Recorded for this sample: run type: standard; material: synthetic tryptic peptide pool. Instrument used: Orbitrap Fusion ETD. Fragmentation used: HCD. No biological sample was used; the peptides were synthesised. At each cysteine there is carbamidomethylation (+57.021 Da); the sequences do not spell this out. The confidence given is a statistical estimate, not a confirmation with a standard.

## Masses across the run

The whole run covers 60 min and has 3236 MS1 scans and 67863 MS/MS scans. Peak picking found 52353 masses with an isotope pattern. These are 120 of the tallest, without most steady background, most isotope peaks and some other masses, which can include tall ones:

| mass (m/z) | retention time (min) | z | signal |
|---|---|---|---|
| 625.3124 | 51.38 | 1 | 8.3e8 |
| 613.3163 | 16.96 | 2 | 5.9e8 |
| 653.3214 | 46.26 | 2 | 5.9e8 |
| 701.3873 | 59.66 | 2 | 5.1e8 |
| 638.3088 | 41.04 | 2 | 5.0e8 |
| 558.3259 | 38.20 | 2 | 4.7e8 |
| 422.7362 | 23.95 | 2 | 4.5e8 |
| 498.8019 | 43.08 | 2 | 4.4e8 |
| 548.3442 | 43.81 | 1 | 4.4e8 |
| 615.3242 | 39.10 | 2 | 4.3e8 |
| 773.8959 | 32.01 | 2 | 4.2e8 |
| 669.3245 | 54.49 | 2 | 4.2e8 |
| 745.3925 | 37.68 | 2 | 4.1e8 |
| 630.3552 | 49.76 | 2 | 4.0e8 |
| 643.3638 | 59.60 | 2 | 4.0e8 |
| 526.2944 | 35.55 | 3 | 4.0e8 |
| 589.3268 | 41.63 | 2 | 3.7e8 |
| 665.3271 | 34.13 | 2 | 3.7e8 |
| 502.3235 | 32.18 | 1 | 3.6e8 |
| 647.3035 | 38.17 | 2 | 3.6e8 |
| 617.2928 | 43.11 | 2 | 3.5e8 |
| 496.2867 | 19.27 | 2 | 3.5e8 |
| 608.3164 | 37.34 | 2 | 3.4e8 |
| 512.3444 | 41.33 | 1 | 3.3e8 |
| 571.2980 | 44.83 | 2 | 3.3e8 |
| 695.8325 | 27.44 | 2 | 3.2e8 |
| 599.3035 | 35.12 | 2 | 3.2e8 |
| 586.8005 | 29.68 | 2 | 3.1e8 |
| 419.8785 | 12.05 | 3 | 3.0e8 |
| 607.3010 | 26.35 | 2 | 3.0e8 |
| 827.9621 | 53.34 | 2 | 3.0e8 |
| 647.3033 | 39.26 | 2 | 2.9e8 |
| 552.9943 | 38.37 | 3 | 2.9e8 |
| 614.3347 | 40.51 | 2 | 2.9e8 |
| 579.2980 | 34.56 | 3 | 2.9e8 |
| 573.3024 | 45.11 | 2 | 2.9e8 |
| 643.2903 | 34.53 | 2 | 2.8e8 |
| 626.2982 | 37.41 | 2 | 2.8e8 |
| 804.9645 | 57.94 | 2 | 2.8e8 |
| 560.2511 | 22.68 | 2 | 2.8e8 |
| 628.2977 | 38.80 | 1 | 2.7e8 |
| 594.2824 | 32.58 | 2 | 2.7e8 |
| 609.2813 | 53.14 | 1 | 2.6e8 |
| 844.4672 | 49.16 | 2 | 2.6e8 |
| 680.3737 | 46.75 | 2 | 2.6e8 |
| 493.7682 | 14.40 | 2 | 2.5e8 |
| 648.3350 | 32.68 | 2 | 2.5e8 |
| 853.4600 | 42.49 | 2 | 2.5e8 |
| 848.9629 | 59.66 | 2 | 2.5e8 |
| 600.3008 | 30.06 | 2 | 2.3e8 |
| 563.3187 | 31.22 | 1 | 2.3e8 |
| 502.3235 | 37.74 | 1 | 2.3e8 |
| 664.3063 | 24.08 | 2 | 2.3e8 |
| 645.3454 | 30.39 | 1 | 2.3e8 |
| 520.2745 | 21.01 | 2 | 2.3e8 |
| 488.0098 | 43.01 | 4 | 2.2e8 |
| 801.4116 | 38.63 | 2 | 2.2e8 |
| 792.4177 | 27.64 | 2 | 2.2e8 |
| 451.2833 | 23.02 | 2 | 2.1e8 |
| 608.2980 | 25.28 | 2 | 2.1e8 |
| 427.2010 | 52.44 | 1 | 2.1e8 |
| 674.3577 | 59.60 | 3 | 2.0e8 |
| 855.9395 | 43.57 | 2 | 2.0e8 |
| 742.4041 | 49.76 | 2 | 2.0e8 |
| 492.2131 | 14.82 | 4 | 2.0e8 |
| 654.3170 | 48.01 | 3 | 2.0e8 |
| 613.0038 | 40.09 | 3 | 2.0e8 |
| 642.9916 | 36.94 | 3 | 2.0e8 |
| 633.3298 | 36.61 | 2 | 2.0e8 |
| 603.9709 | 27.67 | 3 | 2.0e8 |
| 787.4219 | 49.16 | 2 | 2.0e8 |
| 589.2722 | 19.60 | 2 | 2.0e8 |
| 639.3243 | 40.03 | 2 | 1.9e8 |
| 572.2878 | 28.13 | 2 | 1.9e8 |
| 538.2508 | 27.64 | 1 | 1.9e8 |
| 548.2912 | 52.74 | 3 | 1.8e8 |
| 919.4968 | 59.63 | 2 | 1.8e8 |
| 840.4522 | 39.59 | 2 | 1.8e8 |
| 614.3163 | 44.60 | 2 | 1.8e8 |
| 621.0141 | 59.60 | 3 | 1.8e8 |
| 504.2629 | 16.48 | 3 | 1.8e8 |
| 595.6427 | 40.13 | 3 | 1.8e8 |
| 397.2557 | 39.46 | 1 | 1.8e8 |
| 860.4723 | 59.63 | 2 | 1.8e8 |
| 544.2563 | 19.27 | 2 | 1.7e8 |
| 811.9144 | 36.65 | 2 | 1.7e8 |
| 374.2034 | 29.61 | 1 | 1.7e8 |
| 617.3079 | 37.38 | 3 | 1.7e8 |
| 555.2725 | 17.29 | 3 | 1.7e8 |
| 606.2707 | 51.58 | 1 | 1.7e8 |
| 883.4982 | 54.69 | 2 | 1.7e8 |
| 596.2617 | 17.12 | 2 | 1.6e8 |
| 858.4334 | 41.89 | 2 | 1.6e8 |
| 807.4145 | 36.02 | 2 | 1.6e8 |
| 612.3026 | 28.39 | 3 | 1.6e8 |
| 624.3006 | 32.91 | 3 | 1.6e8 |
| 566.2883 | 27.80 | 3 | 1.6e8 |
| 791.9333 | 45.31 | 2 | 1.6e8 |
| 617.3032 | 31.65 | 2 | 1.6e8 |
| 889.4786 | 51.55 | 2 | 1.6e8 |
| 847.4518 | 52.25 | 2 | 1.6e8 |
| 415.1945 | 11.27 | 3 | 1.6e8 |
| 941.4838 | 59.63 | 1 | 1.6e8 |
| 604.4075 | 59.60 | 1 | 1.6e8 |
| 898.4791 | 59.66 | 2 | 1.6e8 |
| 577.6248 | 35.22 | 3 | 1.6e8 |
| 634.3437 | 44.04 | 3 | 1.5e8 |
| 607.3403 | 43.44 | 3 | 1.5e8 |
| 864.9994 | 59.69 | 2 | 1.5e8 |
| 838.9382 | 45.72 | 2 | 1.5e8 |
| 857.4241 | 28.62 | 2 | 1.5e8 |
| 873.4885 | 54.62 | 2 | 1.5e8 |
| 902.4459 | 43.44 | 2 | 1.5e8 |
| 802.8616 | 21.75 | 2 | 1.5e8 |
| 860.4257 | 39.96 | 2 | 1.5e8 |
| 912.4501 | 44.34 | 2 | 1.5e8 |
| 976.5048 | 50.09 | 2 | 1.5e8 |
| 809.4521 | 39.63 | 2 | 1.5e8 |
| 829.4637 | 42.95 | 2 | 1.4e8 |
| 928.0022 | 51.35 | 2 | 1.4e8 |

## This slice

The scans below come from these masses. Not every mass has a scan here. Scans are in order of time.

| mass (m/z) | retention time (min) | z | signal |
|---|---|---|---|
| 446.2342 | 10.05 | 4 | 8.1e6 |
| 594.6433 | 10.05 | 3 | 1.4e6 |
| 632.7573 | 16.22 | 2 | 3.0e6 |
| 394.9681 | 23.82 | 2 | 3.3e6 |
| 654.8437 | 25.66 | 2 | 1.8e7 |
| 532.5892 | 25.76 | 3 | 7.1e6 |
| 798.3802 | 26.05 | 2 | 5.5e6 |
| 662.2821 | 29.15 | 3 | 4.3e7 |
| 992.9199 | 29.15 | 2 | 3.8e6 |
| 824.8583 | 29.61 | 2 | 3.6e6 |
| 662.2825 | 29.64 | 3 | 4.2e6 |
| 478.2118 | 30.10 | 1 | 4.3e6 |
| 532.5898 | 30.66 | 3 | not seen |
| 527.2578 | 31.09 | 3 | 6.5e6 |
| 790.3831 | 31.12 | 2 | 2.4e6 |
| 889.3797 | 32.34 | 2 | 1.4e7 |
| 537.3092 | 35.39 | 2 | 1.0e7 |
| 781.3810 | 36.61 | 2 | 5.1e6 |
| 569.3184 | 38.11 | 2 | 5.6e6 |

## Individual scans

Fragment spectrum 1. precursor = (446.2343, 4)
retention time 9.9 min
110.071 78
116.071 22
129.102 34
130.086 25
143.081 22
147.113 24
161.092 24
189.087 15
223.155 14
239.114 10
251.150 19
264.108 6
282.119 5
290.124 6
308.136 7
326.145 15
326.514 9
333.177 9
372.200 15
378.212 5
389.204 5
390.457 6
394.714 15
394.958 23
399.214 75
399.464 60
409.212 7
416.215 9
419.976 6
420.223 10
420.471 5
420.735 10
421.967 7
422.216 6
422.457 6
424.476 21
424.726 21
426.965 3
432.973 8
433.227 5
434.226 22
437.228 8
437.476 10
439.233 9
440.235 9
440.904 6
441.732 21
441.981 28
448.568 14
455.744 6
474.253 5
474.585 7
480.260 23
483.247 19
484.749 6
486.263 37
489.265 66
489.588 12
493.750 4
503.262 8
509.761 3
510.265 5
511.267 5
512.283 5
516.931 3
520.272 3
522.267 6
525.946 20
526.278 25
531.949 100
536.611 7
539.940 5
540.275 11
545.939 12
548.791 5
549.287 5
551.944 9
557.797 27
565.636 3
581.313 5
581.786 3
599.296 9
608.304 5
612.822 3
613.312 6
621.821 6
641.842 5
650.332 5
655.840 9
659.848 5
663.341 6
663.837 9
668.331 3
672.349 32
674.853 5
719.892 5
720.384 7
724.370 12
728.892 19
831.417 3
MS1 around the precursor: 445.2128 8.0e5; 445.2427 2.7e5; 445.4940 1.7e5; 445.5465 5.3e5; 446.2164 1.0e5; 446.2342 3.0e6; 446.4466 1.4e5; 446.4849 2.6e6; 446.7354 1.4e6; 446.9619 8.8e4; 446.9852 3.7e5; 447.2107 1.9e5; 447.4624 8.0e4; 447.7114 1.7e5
Matches: {"STHLTQHHRIHTGEK": 0.99}
Peak assignments: y1 (147.113), y3 (333.177), y4 (434.226), y7++ (420.735), y8++ (489.265), y8+++ (326.514), y9++ (557.797), y9+++ (372.200), y10++ (621.821), y11++ (672.349), y11+++ (448.568), y12++ (728.892), y12+++ (486.263), y13+++ (531.949), y13++++ (399.214), y14+++ (565.636), y14++++ (424.476), b2 (189.087), b3 (326.145), b4 (439.233), b5 (540.275), b6 (668.331), b11++ (674.853), b14+++ (545.939), y1-H2O (129.102), y1-NH3 (130.086), y4-H2O (416.215), y8-H2O++ (480.260), y9-H2O++ (548.791), y9-NH3++ (549.287), y10-H2O++ (612.822), y10-NH3++ (613.312), y11-H2O++ (663.341), y11-NH3++ (663.837), y12-H2O++ (719.892), y12-NH3++ (720.384), b3-H2O (308.136), b5-H2O (522.267), a2 (161.092), a5 (512.283), parent-H2O++++ (441.732), parent-NH3++++ (441.981), internal HL-CO (223.155), internal TH (239.114), internal HL (251.150), immonium H (110.071), y13++++ M+1 (399.464), y14++++ M+1 (424.726)

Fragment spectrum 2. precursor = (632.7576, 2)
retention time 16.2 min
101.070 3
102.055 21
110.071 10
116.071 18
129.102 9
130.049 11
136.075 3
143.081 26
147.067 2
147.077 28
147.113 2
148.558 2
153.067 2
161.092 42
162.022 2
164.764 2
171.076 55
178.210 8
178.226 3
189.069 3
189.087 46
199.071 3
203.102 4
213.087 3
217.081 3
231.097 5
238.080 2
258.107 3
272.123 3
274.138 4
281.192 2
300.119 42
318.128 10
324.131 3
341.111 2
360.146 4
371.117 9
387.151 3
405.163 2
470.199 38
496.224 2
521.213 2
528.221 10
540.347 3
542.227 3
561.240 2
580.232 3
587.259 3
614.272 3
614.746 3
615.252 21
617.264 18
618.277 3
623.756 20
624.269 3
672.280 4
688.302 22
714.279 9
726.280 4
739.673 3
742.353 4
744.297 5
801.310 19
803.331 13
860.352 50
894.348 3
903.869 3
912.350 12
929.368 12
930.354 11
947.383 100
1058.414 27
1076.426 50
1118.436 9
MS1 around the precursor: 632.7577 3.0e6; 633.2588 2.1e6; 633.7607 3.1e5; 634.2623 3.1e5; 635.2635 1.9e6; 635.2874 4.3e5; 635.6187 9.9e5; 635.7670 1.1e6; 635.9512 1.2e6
Matches: {"STESGDAFHGEQ": 0.99}
Peak assignments: y1 (147.077), y4 (470.199), y5 (617.264), y6 (688.302), y7 (803.331), y8 (860.352), y9 (947.383), y10 (1076.426), b2 (189.087), b3 (318.128), b4 (405.163), b11 (1118.436), y1-NH3 (130.049), y2-H2O (258.107), y9-H2O (929.368), y9-NH3 (930.354), y10-H2O (1058.414), y11-H2O++ (580.232), b2-H2O (171.076), b3-H2O (300.119), b4-H2O (387.151), a2 (161.092), parent-H2O++ (623.756), internal ES-H2O (199.071), internal TE-CO (203.102), internal TE-H2O (213.087), internal ES (217.081), internal TE (231.097), internal HGE (324.131), immonium Q (101.070), immonium E (102.055), immonium H (110.071), y5 M+1 (618.277), parent-H2O++ M+1 (624.269)

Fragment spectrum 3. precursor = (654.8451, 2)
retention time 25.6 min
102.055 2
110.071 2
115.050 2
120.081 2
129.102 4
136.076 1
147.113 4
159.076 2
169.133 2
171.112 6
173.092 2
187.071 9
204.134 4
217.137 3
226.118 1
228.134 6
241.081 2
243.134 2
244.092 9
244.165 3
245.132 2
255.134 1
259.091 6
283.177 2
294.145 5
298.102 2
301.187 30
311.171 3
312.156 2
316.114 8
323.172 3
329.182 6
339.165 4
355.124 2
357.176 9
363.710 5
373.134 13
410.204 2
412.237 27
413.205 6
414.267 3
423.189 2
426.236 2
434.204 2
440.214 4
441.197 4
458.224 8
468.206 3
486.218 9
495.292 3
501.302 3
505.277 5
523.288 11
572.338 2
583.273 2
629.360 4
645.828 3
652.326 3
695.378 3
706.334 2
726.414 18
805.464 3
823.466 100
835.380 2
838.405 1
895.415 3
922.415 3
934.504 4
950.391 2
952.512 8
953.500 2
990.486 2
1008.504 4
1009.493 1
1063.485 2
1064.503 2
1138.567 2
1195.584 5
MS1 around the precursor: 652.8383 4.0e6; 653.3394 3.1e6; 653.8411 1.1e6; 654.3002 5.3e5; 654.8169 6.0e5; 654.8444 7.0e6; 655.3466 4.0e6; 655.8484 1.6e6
Matches: {"LGGEEPPGASLPGK": 0.99}
Peak assignments: y1 (147.113), y2 (204.134), y3 (301.187), y4 (414.267), y5 (501.302), y6 (572.338), y7 (629.360), y8 (726.414), y8++ (363.710), y9 (823.466), y9++ (412.237), y10 (952.512), y12 (1138.567), y13 (1195.584), b2 (171.112), b3 (228.134), b4 (357.176), b5 (486.218), b6 (583.273), b10 (895.415), b11 (1008.504), y1-H2O (129.102), y3-H2O (283.177), y10-H2O (934.504), b4-H2O (339.165), b5-H2O (468.206), b11-H2O (990.486), a4 (329.182), a5 (458.224), internal GG (115.050), internal AS (159.076), internal GE (187.071), internal PGA (226.118), internal EE-H2O (241.081), internal GGE (244.092), internal EE (259.091), internal GEE-H2O (298.102), internal GEE (316.114), internal PPGA (323.172), internal GGEE (373.134), internal PPGAS (410.204), internal PGASL (426.236), internal PPGASL (523.288), immonium E (102.055), y10 M+1 (953.500), b11 M+1 (1009.493)

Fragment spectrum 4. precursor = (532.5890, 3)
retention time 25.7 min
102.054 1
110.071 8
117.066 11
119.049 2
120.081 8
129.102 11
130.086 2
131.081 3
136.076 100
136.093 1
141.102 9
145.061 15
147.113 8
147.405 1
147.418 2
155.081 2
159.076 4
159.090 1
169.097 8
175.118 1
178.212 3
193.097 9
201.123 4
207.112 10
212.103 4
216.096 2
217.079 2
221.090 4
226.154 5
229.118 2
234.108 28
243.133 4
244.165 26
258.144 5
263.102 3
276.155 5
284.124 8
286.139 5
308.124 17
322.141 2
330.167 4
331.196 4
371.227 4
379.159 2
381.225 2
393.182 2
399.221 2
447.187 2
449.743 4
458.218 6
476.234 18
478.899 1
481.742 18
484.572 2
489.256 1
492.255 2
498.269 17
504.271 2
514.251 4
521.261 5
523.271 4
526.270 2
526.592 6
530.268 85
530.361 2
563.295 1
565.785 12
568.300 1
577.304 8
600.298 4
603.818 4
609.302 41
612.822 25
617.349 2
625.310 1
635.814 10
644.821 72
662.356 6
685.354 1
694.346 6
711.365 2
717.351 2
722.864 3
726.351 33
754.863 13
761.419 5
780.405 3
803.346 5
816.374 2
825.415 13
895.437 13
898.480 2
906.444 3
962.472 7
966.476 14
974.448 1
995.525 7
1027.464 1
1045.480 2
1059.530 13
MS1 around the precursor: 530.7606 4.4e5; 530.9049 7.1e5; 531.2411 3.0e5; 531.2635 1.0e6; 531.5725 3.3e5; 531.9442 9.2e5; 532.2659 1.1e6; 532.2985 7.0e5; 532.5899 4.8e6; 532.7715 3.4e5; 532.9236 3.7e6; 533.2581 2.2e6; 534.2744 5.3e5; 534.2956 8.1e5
Matches: {"SGYASAPHVTM[Oxidation]FSPK": 0.99}
Peak assignments: y1 (147.113), y2 (244.165), y3 (331.196), y6 (726.351), y7 (825.415), y8 (962.472), y8++ (481.742), y9 (1059.530), y9++ (530.268), y10++ (565.785), y11++ (609.302), y12++ (644.821), y13+++ (484.572), y14++ (754.863), b2 (145.061), b3 (308.124), b4 (379.159), y1-H2O (129.102), y1-NH3 (130.086), y2-H2O (226.154), y6-CH4SO (662.356), y7-CH4SO (761.419), y8-CH4SO (898.480), y8-CH4SO++ (449.743), y9-CH4SO (995.525), y9-CH4SO++ (498.269), y9-H2O++ (521.261), y11-CH4SO++ (577.304), y11-H2O++ (600.298), y12-CH4SO++ (612.822), y12-H2O++ (635.814), y13-H2O++ (717.351), y14-CH4SO++ (722.864), a2 (117.066), parent-H2O+++ (526.592), internal AS-CO (131.081), internal AP-CO (141.102), internal AS (159.076), internal AP (169.097), internal GY-CO (193.097), internal VT (201.123), internal GY (221.090), internal YAS (322.141), internal YASA (393.182), immonium H (110.071), immonium F (120.081), immonium Y (136.076)

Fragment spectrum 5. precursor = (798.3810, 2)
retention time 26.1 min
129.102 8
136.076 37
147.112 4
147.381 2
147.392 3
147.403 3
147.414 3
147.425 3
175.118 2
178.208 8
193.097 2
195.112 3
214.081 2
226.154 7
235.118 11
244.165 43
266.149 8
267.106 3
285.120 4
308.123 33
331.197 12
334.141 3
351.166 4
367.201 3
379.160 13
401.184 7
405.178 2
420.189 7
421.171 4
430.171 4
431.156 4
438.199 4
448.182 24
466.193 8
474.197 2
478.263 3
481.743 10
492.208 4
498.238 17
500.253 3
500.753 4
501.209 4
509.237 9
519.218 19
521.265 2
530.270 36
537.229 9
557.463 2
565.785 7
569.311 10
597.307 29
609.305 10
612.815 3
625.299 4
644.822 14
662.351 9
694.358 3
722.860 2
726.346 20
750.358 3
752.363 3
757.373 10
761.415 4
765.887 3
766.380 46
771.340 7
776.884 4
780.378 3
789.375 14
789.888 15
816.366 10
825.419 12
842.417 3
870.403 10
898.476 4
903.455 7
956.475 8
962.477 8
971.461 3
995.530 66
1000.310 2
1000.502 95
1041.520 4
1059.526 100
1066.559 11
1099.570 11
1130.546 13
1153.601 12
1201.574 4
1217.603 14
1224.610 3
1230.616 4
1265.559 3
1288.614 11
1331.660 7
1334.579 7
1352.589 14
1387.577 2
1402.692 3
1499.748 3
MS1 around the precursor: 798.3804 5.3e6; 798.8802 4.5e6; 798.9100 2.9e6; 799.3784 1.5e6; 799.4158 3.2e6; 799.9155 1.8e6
The same neutral mass as scan 4, at another charge and at about the same time. The peaks in common include that scan's y7, y8, y8++, y9, y9++, y10++, y11++ and y12++.
Matches: {"SGYASAPHVTM[Oxidation]FSPK": 0.99}
Peak assignments: y1 (147.112), y2 (244.165), y3 (331.197), y4 (478.263), y5 (625.299), y6 (726.346), y7 (825.419), y8 (962.477), y8++ (481.743), y9 (1059.526), y9++ (530.270), y10++ (565.785), y11 (1217.603), y11++ (609.305), y12++ (644.822), b3 (308.123), b4 (379.160), b5 (466.193), b6 (537.229), b8 (771.340), b9 (870.403), b10 (971.461), b12 (1265.559), b13 (1352.589), y1-H2O (129.102), y2-H2O (226.154), y6-CH4SO (662.351), y7-CH4SO (761.415), y8-CH4SO (898.476), y9-CH4SO (995.530), y9-H2O (1041.520), y9-H2O++ (521.265), y10-CH4SO (1066.559), y11-CH4SO (1153.601), y12-CH4SO++ (612.815), b5-H2O (448.182), b6-H2O (519.218), b12-CH4SO (1201.574), b13-H2O (1334.579), a4 (351.166), a5 (438.199), a6 (509.237), a9 (842.417), parent-CH4SO++ (766.380), parent-H2O++ (789.375), internal PH (235.118), immonium Y (136.076), parent-H2O++ M+1 (789.888)

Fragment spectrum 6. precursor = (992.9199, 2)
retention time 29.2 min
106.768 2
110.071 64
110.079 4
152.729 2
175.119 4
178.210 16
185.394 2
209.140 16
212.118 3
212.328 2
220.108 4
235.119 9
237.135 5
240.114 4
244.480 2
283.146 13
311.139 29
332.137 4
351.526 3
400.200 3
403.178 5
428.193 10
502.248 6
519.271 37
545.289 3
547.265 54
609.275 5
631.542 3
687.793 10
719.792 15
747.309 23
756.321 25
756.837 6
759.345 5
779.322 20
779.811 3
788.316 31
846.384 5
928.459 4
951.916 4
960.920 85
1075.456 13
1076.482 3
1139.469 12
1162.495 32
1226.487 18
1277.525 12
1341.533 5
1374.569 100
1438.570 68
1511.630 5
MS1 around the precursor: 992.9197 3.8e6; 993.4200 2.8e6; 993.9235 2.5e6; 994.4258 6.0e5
Matches: {"FYVHPDSPCSGETWM[Oxidation]R": 0.98}
Peak assignments: y1 (175.119), y4 (609.275), y9 (1139.469), y10 (1226.487), y11 (1341.533), y12 (1438.570), y12++ (719.792), y13++ (788.316), b2 (311.139), b4 (547.265), b6 (759.345), b7 (846.384), y4-CH4SO (545.289), y9-CH4SO (1075.456), y10-CH4SO (1162.495), y11-CH4SO (1277.525), y12-CH4SO (1374.569), y12-CH4SO++ (687.793), y13-CH4SO (1511.630), y13-CH4SO++ (756.321), y13-H2O++ (779.322), y13-NH3++ (779.811), a2 (283.146), a4 (519.271), parent-CH4SO++ (960.920), internal VH-CO (209.140), internal HP (235.119), internal VH (237.135), internal YVH (400.200), immonium H (110.071)

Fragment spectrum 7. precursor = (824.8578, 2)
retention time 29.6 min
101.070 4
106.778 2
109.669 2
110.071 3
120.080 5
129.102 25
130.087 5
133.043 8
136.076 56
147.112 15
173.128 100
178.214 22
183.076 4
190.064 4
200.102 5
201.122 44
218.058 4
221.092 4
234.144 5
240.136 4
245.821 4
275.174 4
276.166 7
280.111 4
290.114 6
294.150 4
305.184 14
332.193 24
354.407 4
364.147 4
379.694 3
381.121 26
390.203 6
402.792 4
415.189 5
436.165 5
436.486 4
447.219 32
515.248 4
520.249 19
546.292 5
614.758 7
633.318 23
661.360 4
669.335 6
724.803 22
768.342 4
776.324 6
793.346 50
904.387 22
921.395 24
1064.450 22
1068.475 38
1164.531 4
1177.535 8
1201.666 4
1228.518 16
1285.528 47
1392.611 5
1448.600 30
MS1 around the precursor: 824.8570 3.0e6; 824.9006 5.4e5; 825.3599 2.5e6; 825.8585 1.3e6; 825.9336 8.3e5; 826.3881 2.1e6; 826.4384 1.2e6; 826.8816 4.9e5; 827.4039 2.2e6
Matches: {"TVYGCFQCSVDGQK": 0.99}
Peak assignments: y1 (147.112), y2 (275.174), y3 (332.193), y4 (447.219), y5 (546.292), y6 (633.318), y7 (793.346), y8 (921.395), y9 (1068.475), y10 (1228.518), y10++ (614.758), y11 (1285.528), y12 (1448.600), y12++ (724.803), b2 (201.122), y1-H2O (129.102), y1-NH3 (130.087), y7-NH3 (776.324), y8-NH3 (904.387), a2 (173.128), internal GC-CO (190.064), internal GC (218.058), internal YG (221.092), internal YGC (381.121), internal CFQ (436.165), immonium Q (101.070), immonium F (120.080), immonium C(cam) (133.043), immonium Y (136.076)

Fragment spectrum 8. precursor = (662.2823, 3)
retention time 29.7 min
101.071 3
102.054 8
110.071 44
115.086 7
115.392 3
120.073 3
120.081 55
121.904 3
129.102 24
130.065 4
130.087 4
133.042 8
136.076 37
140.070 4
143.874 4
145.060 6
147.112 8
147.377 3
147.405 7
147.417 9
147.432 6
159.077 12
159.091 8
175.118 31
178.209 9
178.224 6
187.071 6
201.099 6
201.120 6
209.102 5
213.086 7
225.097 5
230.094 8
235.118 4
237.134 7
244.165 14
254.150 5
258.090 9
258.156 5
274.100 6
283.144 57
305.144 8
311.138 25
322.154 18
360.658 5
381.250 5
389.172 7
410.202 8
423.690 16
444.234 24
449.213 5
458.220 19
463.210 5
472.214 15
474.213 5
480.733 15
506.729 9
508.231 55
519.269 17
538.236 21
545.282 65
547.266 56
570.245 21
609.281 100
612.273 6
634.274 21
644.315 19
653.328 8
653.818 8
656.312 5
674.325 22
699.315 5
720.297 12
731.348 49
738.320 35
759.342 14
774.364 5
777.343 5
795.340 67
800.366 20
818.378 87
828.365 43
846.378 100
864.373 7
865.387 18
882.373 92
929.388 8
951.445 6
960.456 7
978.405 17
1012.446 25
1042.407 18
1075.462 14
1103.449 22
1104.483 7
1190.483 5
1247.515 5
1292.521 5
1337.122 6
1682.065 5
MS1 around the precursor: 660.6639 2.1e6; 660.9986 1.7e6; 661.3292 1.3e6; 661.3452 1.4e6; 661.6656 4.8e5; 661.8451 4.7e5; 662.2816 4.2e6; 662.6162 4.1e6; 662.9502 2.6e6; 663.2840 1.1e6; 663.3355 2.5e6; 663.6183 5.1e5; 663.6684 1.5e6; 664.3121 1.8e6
Same neutral mass as scan 6, at another charge and at about the same time. Recurring here: that scan's b2, b4, b6, b7, y1 and y4.
Matches: {"FYVHPDSPCSGETWM[Oxidation]R": 0.99}
Peak assignments: y1 (175.118), y2 (322.154), y3 (508.231), y4 (609.281), y4++ (305.144), y5 (738.320), y6 (795.340), y7 (882.373), y8 (1042.407), y9++ (570.245), b2 (311.138), b3 (410.202), b4 (547.266), b5 (644.315), b6 (759.342), b7 (846.378), b7++ (423.690), b8++ (472.214), b9 (1103.449), b10 (1190.483), b11 (1247.515), y2-CH4SO (258.156), y3-CH4SO (444.234), y4-CH4SO (545.282), y5-CH4SO (674.325), y5-H2O (720.297), y5-H2O++ (360.658), y6-H2O (777.343), y6-H2O++ (389.172), y7-H2O (864.373), y8-CH4SO (978.405), y9-CH4SO++ (538.236), b7-H2O (828.365), b8-H2O++ (463.210), a2 (283.144), a4 (519.269), a6 (731.348), a7 (818.378), a9 (1075.462), internal SG (145.060), internal GE-CO (159.077), internal GE (187.071), internal PD (213.086), internal PC-CO (230.094), internal HP (235.118), internal VH (237.134), internal PC (258.090), internal SGE (274.100), internal VHPD (449.213), immonium E (102.054), immonium H (110.071), immonium F (120.081), immonium C(cam) (133.042), immonium Y (136.076), immonium W (159.091)

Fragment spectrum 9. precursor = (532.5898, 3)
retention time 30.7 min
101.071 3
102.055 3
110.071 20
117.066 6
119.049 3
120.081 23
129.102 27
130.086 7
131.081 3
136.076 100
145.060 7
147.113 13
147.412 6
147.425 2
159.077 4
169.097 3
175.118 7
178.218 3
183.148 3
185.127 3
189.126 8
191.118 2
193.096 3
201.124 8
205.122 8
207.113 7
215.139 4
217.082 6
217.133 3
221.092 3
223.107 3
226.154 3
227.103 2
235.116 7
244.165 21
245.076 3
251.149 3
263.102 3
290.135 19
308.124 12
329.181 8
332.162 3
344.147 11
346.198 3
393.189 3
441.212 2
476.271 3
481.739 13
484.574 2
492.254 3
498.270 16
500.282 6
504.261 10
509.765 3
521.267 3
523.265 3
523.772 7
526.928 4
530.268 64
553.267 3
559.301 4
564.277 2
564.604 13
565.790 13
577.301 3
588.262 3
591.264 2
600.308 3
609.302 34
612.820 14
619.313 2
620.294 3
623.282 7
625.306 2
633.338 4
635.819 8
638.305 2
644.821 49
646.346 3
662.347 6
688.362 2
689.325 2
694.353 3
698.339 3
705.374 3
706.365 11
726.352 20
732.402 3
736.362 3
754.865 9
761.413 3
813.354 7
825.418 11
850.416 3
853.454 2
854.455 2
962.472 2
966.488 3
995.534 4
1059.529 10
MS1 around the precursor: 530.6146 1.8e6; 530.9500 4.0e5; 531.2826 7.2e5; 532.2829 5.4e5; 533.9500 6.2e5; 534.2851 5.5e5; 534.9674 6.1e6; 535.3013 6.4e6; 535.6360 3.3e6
Same neutral mass as scan 5, in a different charge state, but 5 min later. The peaks in common include scan 5's y7, y8, y8++, y9, y9++, y10++, y11++ and y12++.
Matches: {"SGYASAPHVTM[Oxidation]FSPK": 0.99}
Peak assignments: y1 (147.113), y2 (244.165), y5 (625.306), y6 (726.352), y7 (825.418), y8 (962.472), y8++ (481.739), y9 (1059.529), y9++ (530.268), y10++ (565.790), y11++ (609.302), y12++ (644.821), y13+++ (484.574), y14++ (754.865), b2 (145.060), b3 (308.124), y1-H2O (129.102), y1-NH3 (130.086), y2-H2O (226.154), y6-CH4SO (662.347), y7-CH4SO (761.413), y9-CH4SO (995.534), y9-CH4SO++ (498.270), y9-H2O++ (521.267), y11-CH4SO++ (577.301), y12-CH4SO++ (612.820), y12-H2O++ (635.819), a2 (117.066), internal AS-CO (131.081), internal AS (159.077), internal AP (169.097), internal GY-CO (193.096), internal VT (201.124), internal GY (221.092), internal PH (235.116), internal FSP (332.162), internal SAPH (393.189), immonium H (110.071), immonium F (120.081), immonium Y (136.076)

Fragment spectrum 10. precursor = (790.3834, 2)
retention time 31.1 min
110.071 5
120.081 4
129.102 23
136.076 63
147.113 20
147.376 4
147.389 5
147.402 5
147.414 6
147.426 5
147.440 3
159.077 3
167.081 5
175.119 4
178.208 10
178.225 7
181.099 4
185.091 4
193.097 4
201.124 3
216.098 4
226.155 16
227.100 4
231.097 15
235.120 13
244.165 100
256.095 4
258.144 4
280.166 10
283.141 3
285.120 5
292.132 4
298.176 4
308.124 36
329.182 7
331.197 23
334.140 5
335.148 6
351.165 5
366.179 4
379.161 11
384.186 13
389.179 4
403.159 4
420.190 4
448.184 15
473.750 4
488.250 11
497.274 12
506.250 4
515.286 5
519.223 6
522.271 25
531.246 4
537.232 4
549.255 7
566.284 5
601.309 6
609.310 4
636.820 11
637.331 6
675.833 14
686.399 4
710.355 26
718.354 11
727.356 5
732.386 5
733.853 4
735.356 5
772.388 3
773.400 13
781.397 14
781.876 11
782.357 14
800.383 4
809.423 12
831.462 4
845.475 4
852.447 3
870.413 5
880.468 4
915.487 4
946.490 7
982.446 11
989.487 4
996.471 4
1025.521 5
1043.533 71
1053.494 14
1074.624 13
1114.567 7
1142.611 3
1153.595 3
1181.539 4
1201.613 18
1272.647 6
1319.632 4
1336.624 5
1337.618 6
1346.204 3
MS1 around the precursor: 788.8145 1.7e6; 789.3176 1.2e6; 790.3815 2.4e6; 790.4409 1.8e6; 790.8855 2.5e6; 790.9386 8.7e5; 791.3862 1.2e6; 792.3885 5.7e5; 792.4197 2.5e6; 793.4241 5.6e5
Against scan 4, the neutral mass is about 15.99 Da lighter. Shared peaks include scan 4's b3, b4, y1, y2 and y3. Moved by the same mass, divided by the ion's charge: that scan's y6 to 710.355, y7 to 809.423, y8 to 946.490, y8++ to 473.750, y9 to 1043.533.
Matches: {"SGYASAPHVTMFSPK": 0.99}
Peak assignments: y1 (147.113), y2 (244.165), y3 (331.197), y5 (609.310), y6 (710.355), y7 (809.423), y8 (946.490), y8++ (473.750), y9 (1043.533), y9++ (522.271), y10 (1114.567), y11 (1201.613), y11++ (601.309), y12 (1272.647), y12++ (636.820), y13++ (718.354), b3 (308.124), b4 (379.161), b6 (537.232), b9 (870.413), b13 (1336.624), y1-H2O (129.102), y2-H2O (226.155), y9-H2O (1025.521), b5-H2O (448.184), b6-H2O (519.223), a4 (351.165), parent-NH3++ (781.876), internal AS (159.077), internal SP-H2O (167.081), internal SP (185.091), internal VT (201.124), internal PH (235.120), internal GYA (292.132), internal PHVTM (566.284), immonium H (110.071), immonium F (120.081), immonium Y (136.076), y12++ M+1 (637.331), b13 M+1 (1337.618)

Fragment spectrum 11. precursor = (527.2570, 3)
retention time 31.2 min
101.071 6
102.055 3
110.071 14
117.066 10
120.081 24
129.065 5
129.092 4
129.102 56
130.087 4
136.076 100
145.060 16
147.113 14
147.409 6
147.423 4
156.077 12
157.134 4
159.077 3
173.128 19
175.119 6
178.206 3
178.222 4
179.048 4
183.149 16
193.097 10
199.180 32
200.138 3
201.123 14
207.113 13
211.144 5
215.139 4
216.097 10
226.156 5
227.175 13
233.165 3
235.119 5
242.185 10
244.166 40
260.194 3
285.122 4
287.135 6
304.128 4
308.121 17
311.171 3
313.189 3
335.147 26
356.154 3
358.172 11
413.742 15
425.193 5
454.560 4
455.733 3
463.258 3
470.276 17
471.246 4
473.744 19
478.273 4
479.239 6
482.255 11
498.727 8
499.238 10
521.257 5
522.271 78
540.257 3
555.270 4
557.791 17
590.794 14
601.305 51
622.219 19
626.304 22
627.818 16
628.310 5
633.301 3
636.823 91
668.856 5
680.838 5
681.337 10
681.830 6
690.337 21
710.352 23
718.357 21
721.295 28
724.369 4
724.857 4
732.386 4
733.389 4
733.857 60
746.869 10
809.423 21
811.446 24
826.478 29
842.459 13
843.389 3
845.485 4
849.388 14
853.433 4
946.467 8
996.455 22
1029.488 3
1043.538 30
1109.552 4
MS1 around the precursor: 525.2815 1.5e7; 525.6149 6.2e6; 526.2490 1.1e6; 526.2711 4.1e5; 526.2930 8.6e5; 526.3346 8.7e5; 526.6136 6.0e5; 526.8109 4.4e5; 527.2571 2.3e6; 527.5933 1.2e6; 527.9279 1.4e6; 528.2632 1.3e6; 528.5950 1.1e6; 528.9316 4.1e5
The same neutral mass as scan 10, at another charge and at about the same time. The peaks in common include scan 10's y6, y7, y8++, y9, y9++, y11++, y12++ and y13++.
Matches: {"SGYASAPHVTMFSPK": 0.99}
Peak assignments: y1 (147.113), y2 (244.166), y6 (710.352), y7 (809.423), y8++ (473.744), y9 (1043.538), y9++ (522.271), y10++ (557.791), y11++ (601.305), y12++ (636.823), y13++ (718.357), y13+++ (479.239), y14++ (746.869), b2 (145.060), b3 (308.121), y1-H2O (129.102), y1-NH3 (130.087), y2-H2O (226.156), y3-H2O (313.189), y12-H2O++ (627.818), y12-NH3++ (628.310), a2 (117.066), parent-H2O+++ (521.257), internal AS (159.077), internal VT-CO (173.128), internal VT (201.123), internal PH (235.119), immonium H (110.071), immonium F (120.081), immonium Y (136.076)

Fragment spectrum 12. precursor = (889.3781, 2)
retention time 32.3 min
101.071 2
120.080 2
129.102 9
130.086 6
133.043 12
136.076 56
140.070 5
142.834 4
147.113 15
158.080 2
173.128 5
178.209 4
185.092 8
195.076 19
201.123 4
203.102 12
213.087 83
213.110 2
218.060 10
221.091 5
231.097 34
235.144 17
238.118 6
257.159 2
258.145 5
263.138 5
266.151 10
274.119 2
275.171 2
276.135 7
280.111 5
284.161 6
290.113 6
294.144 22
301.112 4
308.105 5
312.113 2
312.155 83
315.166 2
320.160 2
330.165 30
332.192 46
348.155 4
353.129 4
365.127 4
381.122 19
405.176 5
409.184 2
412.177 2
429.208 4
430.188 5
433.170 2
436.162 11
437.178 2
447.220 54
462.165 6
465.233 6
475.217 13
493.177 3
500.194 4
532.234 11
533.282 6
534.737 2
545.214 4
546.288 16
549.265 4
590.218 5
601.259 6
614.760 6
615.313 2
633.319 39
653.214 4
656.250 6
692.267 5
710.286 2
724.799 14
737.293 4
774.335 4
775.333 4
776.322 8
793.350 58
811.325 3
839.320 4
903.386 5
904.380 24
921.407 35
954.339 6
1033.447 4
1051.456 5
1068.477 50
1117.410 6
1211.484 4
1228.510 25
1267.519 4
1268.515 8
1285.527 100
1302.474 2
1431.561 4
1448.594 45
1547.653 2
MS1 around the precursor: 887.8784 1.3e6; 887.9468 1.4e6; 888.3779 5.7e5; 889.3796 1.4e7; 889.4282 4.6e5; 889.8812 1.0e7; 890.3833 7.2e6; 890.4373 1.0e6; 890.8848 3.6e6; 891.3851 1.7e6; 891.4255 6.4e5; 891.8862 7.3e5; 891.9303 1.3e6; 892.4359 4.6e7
Relative to scan 7, the neutral mass is about 129.04 Da heavier. Recurring here: that scan's y7, y8, y9, y10, y10++, y11, y12 and y12++. Moved by the same mass: scan 7's b2 to 330.165 (b3 here).
Matches: {"ETVYGCFQCSVDGQK": 0.99}
Peak assignments: y1 (147.113), y2 (275.171), y3 (332.192), y4 (447.220), y5 (546.288), y6 (633.319), y7 (793.350), y8 (921.407), y9 (1068.477), y9++ (534.737), y10 (1228.510), y10++ (614.760), y11 (1285.527), y12 (1448.594), y12++ (724.799), y13 (1547.653), y13++ (774.335), b2 (231.097), b3 (330.165), b6 (710.286), y1-H2O (129.102), y1-NH3 (130.086), y2-H2O (257.159), y2-NH3 (258.145), y3-NH3 (315.166), y4-H2O (429.208), y4-NH3 (430.188), y6-H2O (615.313), y7-H2O (775.333), y7-NH3 (776.322), y8-NH3 (904.380), y9-NH3 (1051.456), y10-NH3 (1211.484), y11-H2O (1267.519), y12-NH3 (1431.561), b2-H2O (213.087), b3-H2O (312.155), b4-H2O (475.217), b5-H2O (532.234), b6-H2O (692.267), a2 (203.102), internal TV-CO (173.128), internal TV (201.123), internal GC (218.060), internal YG (221.091), internal VY-CO (235.144), internal VY (263.138), internal FQ (276.135), internal CF-CO (280.111), internal DGQ (301.112), internal CF (308.105), internal VYG (320.160), internal GCF (365.127), internal YGC (381.122), internal CFQ (436.162), internal CSVD (462.165), immonium Q (101.071), immonium F (120.080), immonium C(cam) (133.043), immonium Y (136.076)

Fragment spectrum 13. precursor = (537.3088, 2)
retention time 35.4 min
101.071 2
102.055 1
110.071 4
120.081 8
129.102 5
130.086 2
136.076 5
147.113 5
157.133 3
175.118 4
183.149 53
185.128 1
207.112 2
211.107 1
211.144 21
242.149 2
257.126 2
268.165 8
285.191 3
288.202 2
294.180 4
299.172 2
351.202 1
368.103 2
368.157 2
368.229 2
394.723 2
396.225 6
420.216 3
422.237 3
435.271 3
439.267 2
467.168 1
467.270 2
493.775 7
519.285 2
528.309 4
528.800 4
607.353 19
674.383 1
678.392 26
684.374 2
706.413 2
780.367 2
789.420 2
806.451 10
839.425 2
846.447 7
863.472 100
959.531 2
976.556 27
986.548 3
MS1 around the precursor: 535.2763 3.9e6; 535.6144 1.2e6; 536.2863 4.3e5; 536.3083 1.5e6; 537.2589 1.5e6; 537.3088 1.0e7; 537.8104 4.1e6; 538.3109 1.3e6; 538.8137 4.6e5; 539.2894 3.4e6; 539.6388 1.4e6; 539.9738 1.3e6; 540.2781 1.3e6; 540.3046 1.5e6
Matches: {"PLGQAATFLR": 0.99}
Peak assignments: y1 (175.118), y2 (288.202), y3 (435.271), y5 (607.353), y6 (678.392), y7 (806.451), y8 (863.472), y9 (976.556), b2 (211.144), b3 (268.165), b4 (396.225), y7-NH3 (789.420), y7-H2O++ (394.723), y8-NH3 (846.447), y9-NH3 (959.531), a2 (183.149), a4 (368.229), parent-NH3++ (528.800), internal GQA (257.126), internal LGQ (299.172), immonium Q (101.071), immonium F (120.081)

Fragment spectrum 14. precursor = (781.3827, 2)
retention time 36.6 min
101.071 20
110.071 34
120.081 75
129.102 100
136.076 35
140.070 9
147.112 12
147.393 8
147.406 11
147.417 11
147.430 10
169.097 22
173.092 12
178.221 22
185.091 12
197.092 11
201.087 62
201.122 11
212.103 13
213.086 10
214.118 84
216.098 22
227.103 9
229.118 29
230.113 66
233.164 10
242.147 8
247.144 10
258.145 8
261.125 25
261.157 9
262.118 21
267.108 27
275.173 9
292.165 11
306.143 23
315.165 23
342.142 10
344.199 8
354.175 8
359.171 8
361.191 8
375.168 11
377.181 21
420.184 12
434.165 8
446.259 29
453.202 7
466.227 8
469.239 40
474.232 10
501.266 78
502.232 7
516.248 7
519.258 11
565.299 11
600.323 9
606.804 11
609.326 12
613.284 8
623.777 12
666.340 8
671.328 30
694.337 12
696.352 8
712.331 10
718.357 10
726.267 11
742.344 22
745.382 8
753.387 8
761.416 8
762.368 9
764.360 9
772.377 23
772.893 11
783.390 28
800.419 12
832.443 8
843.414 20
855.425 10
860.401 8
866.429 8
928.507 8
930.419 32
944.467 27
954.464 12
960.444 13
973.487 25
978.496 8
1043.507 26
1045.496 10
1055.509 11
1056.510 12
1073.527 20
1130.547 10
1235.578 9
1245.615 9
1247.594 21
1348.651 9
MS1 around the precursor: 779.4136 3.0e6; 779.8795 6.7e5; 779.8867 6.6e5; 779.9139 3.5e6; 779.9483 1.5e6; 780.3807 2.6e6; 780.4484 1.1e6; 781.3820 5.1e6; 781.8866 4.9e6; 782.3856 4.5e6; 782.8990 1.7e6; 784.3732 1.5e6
Matches: {"VNTGFLM[Oxidation]SSYKVEA": 0.99}
Peak assignments: y4 (446.259), y5 (609.326), y6 (696.352), y7 (783.390), y8 (930.419), y9 (1043.507), y11 (1247.594), y12 (1348.651), b2 (214.118), b3 (315.165), b5 (519.258), y2-H2O (201.087), y8-CH4SO (866.429), b2-NH3 (197.092), b4-H2O (354.175), b5-NH3 (502.232), parent-H2O++ (772.377), internal TGF (306.143), internal NTGF (420.184), internal SSYK (466.227), immonium F (120.081), immonium Y (136.076)

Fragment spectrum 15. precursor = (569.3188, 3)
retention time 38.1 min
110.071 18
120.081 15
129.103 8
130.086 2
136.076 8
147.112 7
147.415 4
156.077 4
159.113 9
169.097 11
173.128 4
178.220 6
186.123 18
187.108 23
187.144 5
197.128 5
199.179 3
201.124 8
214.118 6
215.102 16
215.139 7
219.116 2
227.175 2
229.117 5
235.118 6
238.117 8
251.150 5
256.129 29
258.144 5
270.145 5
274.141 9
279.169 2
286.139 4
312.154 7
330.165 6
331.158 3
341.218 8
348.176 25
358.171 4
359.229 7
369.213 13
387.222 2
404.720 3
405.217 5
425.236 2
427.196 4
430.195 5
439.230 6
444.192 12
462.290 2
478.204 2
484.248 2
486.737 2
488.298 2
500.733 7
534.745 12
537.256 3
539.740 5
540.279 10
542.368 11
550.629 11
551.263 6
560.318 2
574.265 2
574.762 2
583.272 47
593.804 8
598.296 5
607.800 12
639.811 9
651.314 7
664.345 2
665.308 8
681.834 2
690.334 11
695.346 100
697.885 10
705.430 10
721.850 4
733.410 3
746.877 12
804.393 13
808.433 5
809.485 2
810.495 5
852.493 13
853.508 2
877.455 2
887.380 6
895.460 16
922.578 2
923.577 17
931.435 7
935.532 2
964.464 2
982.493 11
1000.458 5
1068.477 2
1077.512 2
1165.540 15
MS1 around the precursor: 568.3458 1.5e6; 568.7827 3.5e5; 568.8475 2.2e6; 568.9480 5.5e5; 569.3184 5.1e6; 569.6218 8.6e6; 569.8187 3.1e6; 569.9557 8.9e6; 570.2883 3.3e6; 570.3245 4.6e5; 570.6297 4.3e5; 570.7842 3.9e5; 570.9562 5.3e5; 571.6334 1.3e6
Matches: {"TRPDAPGLPYHVALAK": 0.25}
Peak assignments: y1 (147.112), b7 (695.346), b7++ (348.176), b8 (808.433), b8++ (404.720), y1-H2O (129.103), y1-NH3 (130.086), y2-NH3 (201.124), immonium H (110.071), immonium Y (136.076)

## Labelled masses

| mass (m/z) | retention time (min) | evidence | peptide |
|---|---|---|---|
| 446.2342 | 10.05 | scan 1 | STHLTQHHRIHTGEK |
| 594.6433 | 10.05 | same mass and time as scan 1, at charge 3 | STHLTQHHRIHTGEK |
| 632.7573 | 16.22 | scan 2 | STESGDAFHGEQ |
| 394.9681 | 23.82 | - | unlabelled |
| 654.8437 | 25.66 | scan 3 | LGGEEPPGASLPGK |
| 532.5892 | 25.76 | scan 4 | SGYASAPHVTM[Oxidation]FSPK |
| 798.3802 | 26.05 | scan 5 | SGYASAPHVTM[Oxidation]FSPK |
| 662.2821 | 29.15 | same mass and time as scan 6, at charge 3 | FYVHPDSPCSGETWM[Oxidation]R |
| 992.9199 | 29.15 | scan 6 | FYVHPDSPCSGETWM[Oxidation]R |
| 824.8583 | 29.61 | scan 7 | TVYGCFQCSVDGQK |
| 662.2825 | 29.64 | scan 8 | FYVHPDSPCSGETWM[Oxidation]R |
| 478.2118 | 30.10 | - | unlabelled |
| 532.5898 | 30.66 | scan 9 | SGYASAPHVTM[Oxidation]FSPK |
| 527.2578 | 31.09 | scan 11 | SGYASAPHVTMFSPK |
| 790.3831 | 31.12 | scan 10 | SGYASAPHVTMFSPK |
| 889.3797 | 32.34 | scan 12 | ETVYGCFQCSVDGQK |
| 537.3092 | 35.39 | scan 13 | PLGQAATFLR |
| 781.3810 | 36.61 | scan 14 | VNTGFLM[Oxidation]SSYKVEA |
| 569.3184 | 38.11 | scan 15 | TRPDAPGLPYHVALAK (only a guess) |